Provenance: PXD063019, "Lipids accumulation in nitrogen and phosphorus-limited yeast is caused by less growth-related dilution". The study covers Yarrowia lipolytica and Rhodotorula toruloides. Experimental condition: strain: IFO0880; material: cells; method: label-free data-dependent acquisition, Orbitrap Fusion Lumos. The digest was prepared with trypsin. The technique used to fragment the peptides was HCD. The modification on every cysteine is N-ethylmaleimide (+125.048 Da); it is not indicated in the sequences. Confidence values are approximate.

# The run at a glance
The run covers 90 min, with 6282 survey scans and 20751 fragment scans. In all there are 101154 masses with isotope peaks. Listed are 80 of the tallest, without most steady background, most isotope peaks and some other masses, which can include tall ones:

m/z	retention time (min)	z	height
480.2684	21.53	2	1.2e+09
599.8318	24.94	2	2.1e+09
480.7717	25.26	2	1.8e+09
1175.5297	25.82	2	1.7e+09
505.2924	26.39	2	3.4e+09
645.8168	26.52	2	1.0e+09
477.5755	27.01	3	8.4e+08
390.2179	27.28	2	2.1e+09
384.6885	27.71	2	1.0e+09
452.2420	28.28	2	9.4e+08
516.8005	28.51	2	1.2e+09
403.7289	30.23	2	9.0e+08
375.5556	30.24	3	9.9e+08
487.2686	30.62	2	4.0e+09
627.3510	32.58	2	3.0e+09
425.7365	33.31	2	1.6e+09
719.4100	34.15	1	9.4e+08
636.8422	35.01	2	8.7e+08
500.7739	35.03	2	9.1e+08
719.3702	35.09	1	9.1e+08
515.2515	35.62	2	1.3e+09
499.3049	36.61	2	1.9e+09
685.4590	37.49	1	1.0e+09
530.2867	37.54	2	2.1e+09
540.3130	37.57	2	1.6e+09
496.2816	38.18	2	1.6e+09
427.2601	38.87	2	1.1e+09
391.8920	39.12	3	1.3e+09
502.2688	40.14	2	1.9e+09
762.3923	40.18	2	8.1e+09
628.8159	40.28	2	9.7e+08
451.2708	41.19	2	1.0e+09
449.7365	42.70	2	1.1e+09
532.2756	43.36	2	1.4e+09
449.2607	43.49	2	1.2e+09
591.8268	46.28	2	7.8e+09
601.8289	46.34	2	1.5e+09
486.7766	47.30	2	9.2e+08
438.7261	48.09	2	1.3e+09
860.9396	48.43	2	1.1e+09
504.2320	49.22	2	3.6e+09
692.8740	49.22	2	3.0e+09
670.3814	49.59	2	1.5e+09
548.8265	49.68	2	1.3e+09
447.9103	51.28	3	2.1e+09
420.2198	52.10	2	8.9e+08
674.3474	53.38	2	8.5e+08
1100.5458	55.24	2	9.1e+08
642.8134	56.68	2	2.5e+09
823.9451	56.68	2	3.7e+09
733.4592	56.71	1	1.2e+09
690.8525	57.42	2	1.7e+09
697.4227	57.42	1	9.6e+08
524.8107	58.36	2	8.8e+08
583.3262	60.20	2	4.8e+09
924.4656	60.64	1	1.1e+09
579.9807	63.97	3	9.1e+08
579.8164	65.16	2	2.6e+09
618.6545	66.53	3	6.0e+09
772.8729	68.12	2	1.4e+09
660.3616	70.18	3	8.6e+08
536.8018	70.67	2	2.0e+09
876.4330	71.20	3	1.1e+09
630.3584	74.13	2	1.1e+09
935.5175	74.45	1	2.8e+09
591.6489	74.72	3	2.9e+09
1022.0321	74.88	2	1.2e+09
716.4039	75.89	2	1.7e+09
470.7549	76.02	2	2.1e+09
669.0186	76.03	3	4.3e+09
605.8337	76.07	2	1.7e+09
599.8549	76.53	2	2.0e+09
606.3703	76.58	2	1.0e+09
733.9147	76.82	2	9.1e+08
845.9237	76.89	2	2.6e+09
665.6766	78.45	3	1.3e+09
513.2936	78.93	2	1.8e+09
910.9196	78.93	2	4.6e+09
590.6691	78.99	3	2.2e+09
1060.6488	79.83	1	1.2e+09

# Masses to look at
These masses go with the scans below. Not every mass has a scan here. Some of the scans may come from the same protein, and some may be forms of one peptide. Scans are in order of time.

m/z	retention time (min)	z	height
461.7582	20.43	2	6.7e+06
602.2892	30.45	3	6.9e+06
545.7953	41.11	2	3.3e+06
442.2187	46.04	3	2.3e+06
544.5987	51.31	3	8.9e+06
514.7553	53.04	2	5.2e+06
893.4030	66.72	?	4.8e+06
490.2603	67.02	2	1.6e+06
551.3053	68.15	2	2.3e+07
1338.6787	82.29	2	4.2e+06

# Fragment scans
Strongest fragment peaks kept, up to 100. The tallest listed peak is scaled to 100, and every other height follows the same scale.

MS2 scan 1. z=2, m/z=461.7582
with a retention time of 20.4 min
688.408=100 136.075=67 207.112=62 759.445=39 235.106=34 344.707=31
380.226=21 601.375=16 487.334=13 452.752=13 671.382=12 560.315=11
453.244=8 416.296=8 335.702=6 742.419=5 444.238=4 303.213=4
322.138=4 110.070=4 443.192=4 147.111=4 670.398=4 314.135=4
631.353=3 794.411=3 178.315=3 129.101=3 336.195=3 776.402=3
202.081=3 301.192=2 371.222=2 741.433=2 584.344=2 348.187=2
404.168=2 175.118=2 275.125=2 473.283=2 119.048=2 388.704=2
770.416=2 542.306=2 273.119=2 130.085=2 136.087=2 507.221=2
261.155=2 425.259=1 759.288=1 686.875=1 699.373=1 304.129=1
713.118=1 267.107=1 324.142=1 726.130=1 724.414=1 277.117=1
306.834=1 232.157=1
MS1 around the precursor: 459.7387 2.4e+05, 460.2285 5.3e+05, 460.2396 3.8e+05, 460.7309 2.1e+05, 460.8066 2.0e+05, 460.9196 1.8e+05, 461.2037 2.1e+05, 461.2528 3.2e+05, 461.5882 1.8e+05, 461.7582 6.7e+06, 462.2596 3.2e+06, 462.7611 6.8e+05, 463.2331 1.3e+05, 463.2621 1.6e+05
Suggested sequence: YGTANIKR
Confidence: 0.60
Close rivals: none
Source protein: RBR-type E3 ubiquitin transferase (RHTO0S_11e05710g, A0A061B7H0), if the peptide is right
Peak labels: 175.118 = y1, 303.213 = y2, 416.296 = y3, 601.375 = y5, 301.192 = y5++, 759.445 = y7, 380.226 = y7++, 322.138 = b3, 507.221 = b5, 584.344 = y5-NH3, 741.433 = y7-H2O, 742.419 = y7-NH3, 371.222 = y7-H2O++, 304.129 = b3-H2O, 452.752 = parent-H2O++, 453.244 = parent-NH3++, 136.075 = immonium Y

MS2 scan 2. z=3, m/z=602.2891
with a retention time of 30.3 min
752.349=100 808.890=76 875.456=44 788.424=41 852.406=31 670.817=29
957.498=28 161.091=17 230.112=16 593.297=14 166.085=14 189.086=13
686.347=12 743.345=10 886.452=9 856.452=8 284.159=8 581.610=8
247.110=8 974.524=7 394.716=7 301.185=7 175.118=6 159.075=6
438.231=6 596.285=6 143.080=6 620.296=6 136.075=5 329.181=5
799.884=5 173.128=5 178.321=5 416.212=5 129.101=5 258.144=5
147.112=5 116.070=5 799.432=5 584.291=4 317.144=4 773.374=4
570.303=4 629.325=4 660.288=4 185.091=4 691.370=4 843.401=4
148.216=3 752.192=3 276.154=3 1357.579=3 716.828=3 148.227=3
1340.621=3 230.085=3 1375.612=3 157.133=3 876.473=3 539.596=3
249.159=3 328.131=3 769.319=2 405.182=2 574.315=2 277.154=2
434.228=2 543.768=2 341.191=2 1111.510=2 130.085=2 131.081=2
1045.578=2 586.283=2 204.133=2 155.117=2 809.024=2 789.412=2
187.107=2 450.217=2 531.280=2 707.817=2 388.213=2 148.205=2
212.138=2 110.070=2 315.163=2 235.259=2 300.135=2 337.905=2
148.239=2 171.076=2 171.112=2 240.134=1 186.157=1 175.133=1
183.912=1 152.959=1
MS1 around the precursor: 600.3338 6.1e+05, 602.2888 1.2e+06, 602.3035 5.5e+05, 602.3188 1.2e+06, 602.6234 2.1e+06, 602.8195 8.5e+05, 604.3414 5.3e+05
Suggested sequence: no confident match

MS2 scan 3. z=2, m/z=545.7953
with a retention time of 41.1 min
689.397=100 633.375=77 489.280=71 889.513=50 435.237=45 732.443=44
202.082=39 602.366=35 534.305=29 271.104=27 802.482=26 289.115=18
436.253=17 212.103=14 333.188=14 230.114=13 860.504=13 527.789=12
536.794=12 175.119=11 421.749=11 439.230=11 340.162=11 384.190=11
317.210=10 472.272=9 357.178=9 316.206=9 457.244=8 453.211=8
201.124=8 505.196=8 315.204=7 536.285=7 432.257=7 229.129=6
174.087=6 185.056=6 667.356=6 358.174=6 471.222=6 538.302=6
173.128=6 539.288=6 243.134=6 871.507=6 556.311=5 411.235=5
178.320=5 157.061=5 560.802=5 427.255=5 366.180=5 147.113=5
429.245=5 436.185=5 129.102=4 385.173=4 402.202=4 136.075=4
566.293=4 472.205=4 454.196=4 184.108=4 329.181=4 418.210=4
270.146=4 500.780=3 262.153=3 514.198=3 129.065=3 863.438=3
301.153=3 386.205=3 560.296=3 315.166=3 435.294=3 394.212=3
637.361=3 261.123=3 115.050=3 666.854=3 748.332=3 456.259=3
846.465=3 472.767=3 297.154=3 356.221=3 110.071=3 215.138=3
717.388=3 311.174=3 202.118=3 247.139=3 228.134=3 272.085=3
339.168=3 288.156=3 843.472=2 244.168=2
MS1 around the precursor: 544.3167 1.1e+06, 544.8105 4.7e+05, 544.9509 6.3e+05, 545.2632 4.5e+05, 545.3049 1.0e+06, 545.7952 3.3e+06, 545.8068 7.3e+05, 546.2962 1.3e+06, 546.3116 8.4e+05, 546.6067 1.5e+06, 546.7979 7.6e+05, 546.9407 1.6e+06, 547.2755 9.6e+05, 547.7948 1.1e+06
Suggested sequence: SNSLSIGVASR
Confidence: 0.99
Close rivals: none
Source protein: Uncharacterized protein (FGENESH: predicted gene_7.385, A0A0K3CEJ2)
Peak labels: 175.119 = y1, 262.153 = y2, 333.188 = y3, 432.257 = y4, 489.280 = y5, 602.366 = y6, 689.397 = y7, 802.482 = y8, 889.513 = y9, 202.082 = b2, 289.115 = b3, 402.202 = b4, 871.507 = y9-H2O, 436.253 = y9-H2O++, 185.056 = b2-NH3, 271.104 = b3-H2O, 272.085 = b3-NH3, 384.190 = b4-H2O, 385.173 = b4-NH3, 471.222 = b5-H2O, 472.205 = b5-NH3, 174.087 = a2, 261.123 = a3, 536.794 = parent-H2O++, 173.128 = int(SL-CO), 201.124 = int(SL), 228.134 = int(GVA), 270.146 = int(SLS-H2O), 288.156 = int(SLS), 315.166 = int(NSL)
Another precursor seems to contribute: AGTQVVVPYR/2 at m/z 545.31, with 129.065 = b2, 230.114 = b3, 358.174 = b4, 435.237 = y3, 457.244 = b5, 534.305 = y4, 556.311 = b6, 633.375 = y5, 732.443 = y6, 860.504 = y7

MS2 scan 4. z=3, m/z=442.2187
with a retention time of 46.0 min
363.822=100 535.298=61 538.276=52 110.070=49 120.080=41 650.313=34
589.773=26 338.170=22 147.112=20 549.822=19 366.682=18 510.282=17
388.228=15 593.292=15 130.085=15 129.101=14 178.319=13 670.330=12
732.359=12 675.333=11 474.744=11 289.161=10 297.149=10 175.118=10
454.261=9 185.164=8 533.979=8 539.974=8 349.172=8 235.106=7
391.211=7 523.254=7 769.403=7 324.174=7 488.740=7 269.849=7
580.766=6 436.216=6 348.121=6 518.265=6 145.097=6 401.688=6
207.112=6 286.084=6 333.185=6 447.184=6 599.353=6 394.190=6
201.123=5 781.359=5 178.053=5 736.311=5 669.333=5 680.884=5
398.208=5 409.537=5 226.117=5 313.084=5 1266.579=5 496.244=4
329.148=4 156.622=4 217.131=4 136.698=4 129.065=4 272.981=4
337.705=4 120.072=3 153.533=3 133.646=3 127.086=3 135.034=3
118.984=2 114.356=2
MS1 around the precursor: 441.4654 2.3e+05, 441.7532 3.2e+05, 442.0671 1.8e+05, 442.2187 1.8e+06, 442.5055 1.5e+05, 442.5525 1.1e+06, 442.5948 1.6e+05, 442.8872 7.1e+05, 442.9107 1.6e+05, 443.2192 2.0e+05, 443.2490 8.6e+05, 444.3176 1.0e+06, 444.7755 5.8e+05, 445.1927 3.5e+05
Suggested sequence: RFSFHGPFSDK
Confidence: 0.99
Close rivals: none
Source protein: ubiquitinyl hydrolase 1 (AAT19DRAFT_12059, A0A2T0AF48)
Peak labels: 147.112 = y1, 349.172 = y3, 496.244 = y4, 593.292 = y5, 297.149 = y5++, 650.313 = y6, 394.190 = y7++, 391.211 = b3, 538.276 = b4, 675.333 = b5, 338.170 = b5++, 732.359 = b6, 366.682 = b6++, 488.740 = b8++, 589.773 = b10++, 129.101 = y1-H2O, 130.085 = y1-NH3, 523.254 = b9-H2O++, 580.766 = b10-H2O++, 510.282 = a4, 436.216 = parent-H2O+++, 207.112 = int(FS-CO), 235.106 = int(FS), 447.184 = int(PFSD), 110.070 = immonium H, 120.080 = immonium F

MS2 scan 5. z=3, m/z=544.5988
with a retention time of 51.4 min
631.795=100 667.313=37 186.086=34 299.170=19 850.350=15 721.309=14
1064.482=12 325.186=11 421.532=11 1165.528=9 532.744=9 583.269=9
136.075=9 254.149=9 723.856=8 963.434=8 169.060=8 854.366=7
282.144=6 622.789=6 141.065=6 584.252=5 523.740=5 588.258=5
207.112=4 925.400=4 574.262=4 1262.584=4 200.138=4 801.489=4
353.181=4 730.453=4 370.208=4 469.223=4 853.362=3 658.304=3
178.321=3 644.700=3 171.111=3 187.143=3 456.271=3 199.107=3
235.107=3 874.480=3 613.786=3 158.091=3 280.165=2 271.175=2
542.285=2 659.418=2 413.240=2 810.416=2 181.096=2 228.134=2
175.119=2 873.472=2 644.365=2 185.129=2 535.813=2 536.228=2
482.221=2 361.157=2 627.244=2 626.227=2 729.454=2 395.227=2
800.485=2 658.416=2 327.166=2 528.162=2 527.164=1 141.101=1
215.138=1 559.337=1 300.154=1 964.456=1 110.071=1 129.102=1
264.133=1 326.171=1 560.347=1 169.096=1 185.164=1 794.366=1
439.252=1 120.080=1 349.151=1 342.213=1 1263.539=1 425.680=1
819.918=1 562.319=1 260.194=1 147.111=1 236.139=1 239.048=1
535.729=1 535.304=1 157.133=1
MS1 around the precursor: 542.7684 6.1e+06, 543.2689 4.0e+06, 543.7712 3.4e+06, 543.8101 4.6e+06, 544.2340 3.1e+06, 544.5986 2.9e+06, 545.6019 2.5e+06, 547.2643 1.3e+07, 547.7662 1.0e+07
Suggested sequence: ANLAPTTLEHDMYR
Confidence: 0.99
Close rivals: none
Source protein: BY PROTMAP: gi|647402613|emb|CDR48846.1| RHTO0S20e02652g1_1 [Rhodosporidium toruloides] (FGENESH: predicted gene_15.110, A0A0K3CPR0)
Peak labels: 175.119 = y1, 469.223 = y3, 584.252 = y4, 721.309 = y5, 361.157 = y5++, 850.350 = y6, 425.680 = y6++, 963.434 = y7, 482.221 = y7++, 1064.482 = y8, 532.744 = y8++, 1165.528 = y9, 583.269 = y9++, 1262.584 = y10, 631.795 = y10++, 667.313 = y11++, 723.856 = y12++, 186.086 = b2, 299.170 = b3, 370.208 = b4, 523.740 = y8-H2O++, 574.262 = y9-H2O++, 622.789 = y10-H2O++, 658.304 = y11-H2O++, 169.060 = b2-NH3, 282.144 = b3-NH3, 353.181 = b4-NH3, 158.091 = a2, 271.175 = a3, 342.213 = a4, 141.101 = int(AP-CO), 157.133 = int(LA-CO), 169.096 = int(AP), 171.111 = int(PT-CO), 181.096 = int(PT-H2O), 185.129 = int(LA), 187.143 = int(TL-CO), 199.107 = int(PT), 200.138 = int(NL-CO), 215.138 = int(TL), 228.134 = int(NL), 300.154 = int(PTT), 413.240 = int(PTTL), 542.285 = int(PTTLE), 110.071 = immonium H, 136.075 = immonium Y

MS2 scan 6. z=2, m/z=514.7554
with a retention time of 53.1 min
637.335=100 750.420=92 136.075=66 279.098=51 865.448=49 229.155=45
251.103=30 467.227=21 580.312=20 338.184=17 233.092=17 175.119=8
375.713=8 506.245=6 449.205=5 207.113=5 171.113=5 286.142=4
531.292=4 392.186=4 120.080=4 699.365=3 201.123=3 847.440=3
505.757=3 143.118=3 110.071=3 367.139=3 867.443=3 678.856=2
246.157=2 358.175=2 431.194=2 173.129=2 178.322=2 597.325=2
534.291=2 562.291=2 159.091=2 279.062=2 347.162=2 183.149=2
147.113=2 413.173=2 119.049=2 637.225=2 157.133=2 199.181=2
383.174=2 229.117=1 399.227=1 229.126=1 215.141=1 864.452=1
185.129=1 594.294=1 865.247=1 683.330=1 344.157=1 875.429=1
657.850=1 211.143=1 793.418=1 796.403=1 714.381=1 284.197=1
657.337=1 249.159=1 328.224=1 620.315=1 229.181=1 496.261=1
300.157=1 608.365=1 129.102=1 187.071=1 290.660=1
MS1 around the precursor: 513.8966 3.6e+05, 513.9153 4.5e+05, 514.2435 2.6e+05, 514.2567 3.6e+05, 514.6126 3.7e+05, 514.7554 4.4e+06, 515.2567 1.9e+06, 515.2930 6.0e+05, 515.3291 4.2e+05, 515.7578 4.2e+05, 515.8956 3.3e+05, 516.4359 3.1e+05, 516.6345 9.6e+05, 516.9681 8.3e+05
Suggested sequence: YDLAYEVR
Confidence: 0.25
Close rivals: none
Source protein: BY PROTMAP: gi|472584052|gb|EMS21668.1| AP-3 complex subunit beta-2 [Rhodosporidium toruloides NP11] gi|647400305|emb|CDR45660.1| RHTO0S11e03092g1_1 [Rhodosporidium toruloides] (FGENESH: predicted gene_3.112, A0A0K3CBA0), if the peptide is right
Peak labels: 175.119 = y1, 637.335 = y5, 750.420 = y6, 375.713 = y6++, 865.448 = y7, 279.098 = b2, 392.186 = b3, 847.440 = y7-H2O, 251.103 = a2, 505.757 = parent-H2O++, 506.245 = parent-NH3++, 157.133 = int(LA-CO), 185.129 = int(LA), 300.157 = int(DLA), 136.075 = immonium Y

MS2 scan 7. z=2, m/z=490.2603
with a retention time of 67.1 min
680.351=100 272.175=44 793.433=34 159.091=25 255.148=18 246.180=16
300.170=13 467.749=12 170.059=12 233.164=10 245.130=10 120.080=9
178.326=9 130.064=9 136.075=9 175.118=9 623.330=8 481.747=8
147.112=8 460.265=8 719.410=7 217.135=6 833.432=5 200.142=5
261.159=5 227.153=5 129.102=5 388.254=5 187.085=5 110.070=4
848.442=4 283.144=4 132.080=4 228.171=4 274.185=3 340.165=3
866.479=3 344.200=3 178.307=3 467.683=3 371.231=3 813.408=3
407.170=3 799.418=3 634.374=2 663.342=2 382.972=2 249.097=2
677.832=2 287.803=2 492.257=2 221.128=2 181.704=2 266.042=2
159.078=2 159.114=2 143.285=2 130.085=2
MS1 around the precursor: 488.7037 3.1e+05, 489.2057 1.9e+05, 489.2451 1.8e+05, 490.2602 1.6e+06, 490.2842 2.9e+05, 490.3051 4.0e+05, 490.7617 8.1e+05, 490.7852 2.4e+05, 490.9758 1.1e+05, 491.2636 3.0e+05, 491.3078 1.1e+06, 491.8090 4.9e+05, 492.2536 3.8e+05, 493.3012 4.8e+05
Suggested sequence: WLGYWVR
Confidence: 0.99
Close rivals: none
Source protein: phosphatidylinositol-3,4,5-trisphosphate 3-phosphatase (AAT19DRAFT_9610, A0A2T0A2Q2)
Peak labels: 175.118 = y1, 274.185 = y2, 460.265 = y3, 623.330 = y4, 680.351 = y5, 793.433 = y6, 300.170 = b2, 272.175 = a2, 481.747 = parent-NH3++, 407.170 = int(GYW), 136.075 = immonium Y, 159.091 = immonium W

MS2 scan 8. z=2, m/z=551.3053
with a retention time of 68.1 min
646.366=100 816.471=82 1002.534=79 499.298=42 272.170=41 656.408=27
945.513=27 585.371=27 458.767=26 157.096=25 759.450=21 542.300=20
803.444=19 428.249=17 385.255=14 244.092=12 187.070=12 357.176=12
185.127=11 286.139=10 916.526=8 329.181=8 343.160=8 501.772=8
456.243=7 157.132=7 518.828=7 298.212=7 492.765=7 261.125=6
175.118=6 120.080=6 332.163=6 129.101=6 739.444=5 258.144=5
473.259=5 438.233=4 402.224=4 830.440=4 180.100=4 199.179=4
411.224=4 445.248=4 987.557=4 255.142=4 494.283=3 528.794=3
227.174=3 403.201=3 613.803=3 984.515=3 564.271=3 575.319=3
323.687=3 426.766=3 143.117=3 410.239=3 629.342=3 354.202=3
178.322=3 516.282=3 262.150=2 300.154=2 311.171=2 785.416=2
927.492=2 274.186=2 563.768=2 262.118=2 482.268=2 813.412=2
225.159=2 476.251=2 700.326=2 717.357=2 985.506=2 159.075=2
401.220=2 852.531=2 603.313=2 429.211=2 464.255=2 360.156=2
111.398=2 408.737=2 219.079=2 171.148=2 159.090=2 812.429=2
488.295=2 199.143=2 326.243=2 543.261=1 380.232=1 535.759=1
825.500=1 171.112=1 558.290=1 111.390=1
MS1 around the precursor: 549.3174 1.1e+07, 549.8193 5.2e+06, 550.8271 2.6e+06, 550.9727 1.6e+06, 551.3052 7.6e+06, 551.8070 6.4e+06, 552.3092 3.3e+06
Suggested sequence: VGEGLFNLPR
Confidence: 0.99
Close rivals: none
Source protein: Conserved oligomeric Golgi complex subunit 7 (FGENESH: predicted gene_13.88, A0A0K3CNY2)
Peak labels: 175.118 = y1, 272.170 = y2, 385.255 = y3, 499.298 = y4, 646.366 = y5, 323.687 = y5++, 759.450 = y6, 380.232 = y6++, 816.471 = y7, 408.737 = y7++, 945.513 = y8, 473.259 = y8++, 1002.534 = y9, 501.772 = y9++, 157.096 = b2, 286.139 = b3, 343.160 = b4, 456.243 = b5, 603.313 = b6, 717.357 = b7, 830.440 = b8, 927.492 = b9, 255.142 = y2-NH3, 482.268 = y4-NH3, 629.342 = y5-NH3, 464.255 = y8-H2O++, 984.515 = y9-H2O, 985.506 = y9-NH3, 492.765 = y9-H2O++, 438.233 = b5-H2O, 700.326 = b7-NH3, 812.429 = b8-H2O, 813.412 = b8-NH3, 129.101 = a2, 258.144 = a3, 428.249 = a5, 575.319 = a6, 542.300 = parent-H2O++, 143.117 = int(GL-CO), 159.075 = int(GE-CO), 171.112 = int(GL), 187.070 = int(GE), 244.092 = int(GEG), 262.118 = int(FN), 300.154 = int(EGL), 357.176 = int(GEGL), 120.080 = immonium F

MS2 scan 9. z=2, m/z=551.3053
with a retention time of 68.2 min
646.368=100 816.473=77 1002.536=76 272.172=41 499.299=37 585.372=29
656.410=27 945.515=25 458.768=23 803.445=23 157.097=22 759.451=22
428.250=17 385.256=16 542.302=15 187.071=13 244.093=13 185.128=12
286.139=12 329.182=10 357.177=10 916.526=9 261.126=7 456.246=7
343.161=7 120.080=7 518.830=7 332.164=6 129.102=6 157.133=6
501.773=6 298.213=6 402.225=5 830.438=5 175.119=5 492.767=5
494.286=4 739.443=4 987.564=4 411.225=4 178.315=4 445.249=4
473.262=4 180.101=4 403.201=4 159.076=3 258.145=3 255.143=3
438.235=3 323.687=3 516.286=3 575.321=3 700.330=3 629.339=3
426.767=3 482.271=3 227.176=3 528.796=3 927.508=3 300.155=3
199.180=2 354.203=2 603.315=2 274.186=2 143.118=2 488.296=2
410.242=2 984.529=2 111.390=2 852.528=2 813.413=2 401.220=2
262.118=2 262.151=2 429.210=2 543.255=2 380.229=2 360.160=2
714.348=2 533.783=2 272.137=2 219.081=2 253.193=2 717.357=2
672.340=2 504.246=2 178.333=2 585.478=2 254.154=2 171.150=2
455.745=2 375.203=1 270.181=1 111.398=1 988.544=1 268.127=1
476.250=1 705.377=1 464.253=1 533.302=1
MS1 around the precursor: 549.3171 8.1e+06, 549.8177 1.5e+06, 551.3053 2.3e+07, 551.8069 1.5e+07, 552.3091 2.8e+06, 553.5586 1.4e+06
Same precursor as scan 8 and at about the same time. The peaks in common include scan 8's y5++, y6, y6++, y7, y8, y8++, y9 and y9++.
Suggested sequence: VGEGLFNLPR
Confidence: 0.99
Close rivals: none
Source protein: Conserved oligomeric Golgi complex subunit 7 (FGENESH: predicted gene_13.88, A0A0K3CNY2)
Peak labels: 175.119 = y1, 272.172 = y2, 385.256 = y3, 499.299 = y4, 646.368 = y5, 323.687 = y5++, 759.451 = y6, 380.229 = y6++, 816.473 = y7, 945.515 = y8, 473.262 = y8++, 1002.536 = y9, 501.773 = y9++, 157.097 = b2, 286.139 = b3, 343.161 = b4, 456.246 = b5, 603.315 = b6, 717.357 = b7, 830.438 = b8, 255.143 = y2-NH3, 482.271 = y4-NH3, 629.339 = y5-NH3, 464.253 = y8-H2O++, 984.529 = y9-H2O, 492.767 = y9-H2O++, 268.127 = b3-H2O, 438.235 = b5-H2O, 700.330 = b7-NH3, 813.413 = b8-NH3, 129.102 = a2, 258.145 = a3, 428.250 = a5, 575.321 = a6, 542.302 = parent-H2O++, 159.076 = int(GE-CO), 187.071 = int(GE), 244.093 = int(GEG), 262.118 = int(FN), 300.155 = int(EGL), 357.177 = int(GEGL), 375.203 = int(LFN), 120.080 = immonium F

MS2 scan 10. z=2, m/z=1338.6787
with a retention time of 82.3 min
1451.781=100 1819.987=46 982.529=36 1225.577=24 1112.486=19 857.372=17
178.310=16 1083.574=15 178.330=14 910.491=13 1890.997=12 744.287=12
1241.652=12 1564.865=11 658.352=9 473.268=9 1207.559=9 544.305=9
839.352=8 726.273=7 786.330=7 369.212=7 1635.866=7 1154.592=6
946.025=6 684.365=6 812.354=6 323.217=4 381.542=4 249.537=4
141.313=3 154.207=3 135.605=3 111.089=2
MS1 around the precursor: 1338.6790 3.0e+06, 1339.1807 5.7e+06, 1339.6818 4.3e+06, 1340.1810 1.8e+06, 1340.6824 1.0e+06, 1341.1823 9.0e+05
Suggested sequence: LSDCLEAPSALPISATPNLNAPTQK
Confidence: 0.90
Close rivals: none
Source protein: Conserved oligomeric Golgi complex subunit 7 (FGENESH: predicted gene_13.88, A0A0K3CNY2)
Peak labels: 473.268 = y4, 544.305 = y5, 658.352 = y6, 982.529 = y9, 1083.574 = y10, 1241.652 = y12, 1451.781 = y14, 1564.865 = y15, 1819.987 = y18, 910.491 = y18++, 1890.997 = y19, 946.025 = y19++, 786.330 = b6, 857.372 = b7, 1112.486 = b10, 1225.577 = b11, 839.352 = b7-H2O, 1207.559 = b11-H2O, 369.212 = int(PSAL)

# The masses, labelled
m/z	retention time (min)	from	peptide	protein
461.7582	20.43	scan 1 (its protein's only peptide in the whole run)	YGTANIKR (uncertain)	RBR-type E3 ubiquitin transferase (A0A061B7H0), if the peptide is right (rests on one peptide)
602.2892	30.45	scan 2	no label	-
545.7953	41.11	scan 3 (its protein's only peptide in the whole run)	SNSLSIGVASR	Uncharacterized protein (A0A0K3CEJ2) (rests on one peptide)
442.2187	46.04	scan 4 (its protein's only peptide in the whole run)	RFSFHGPFSDK	ubiquitinyl hydrolase 1 (A0A2T0AF48) (rests on one peptide)
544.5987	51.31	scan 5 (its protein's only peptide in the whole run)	ANLAPTTLEHDMYR	BY PROTMAP: gi|647402613|emb|CDR48846.1| RHTO0S20e02652g1_1 [Rhodosporidium toruloides] (A0A0K3CPR0) (rests on one peptide)
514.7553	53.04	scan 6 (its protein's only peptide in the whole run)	YDLAYEVR (only a guess)	BY PROTMAP: gi|472584052|gb|EMS21668.1| AP-3 complex subunit beta-2 [Rhodosporidium toruloides NP11] gi|647400305|emb|CDR45660.1| RHTO0S11e03092g1_1 [Rhodosporidium toruloides] (A0A0K3CBA0), if the peptide is right (rests on one peptide)
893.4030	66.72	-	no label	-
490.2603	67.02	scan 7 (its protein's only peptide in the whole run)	WLGYWVR	phosphatidylinositol-3,4,5-trisphosphate 3-phosphatase (A0A2T0A2Q2) (rests on one peptide)
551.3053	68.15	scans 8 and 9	VGEGLFNLPR	Conserved oligomeric Golgi complex subunit 7 (A0A0K3CNY2)
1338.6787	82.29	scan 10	LSDCLEAPSALPISATPNLNAPTQK	Conserved oligomeric Golgi complex subunit 7 (A0A0K3CNY2)

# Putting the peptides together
- Scans 8, 9 and 10: 2 peptides of Conserved oligomeric Golgi complex subunit 7 (FGENESH: predicted gene_13.88, A0A0K3CNY2). These scans cover residues 280-304 and 809-818 of its 1013 residues.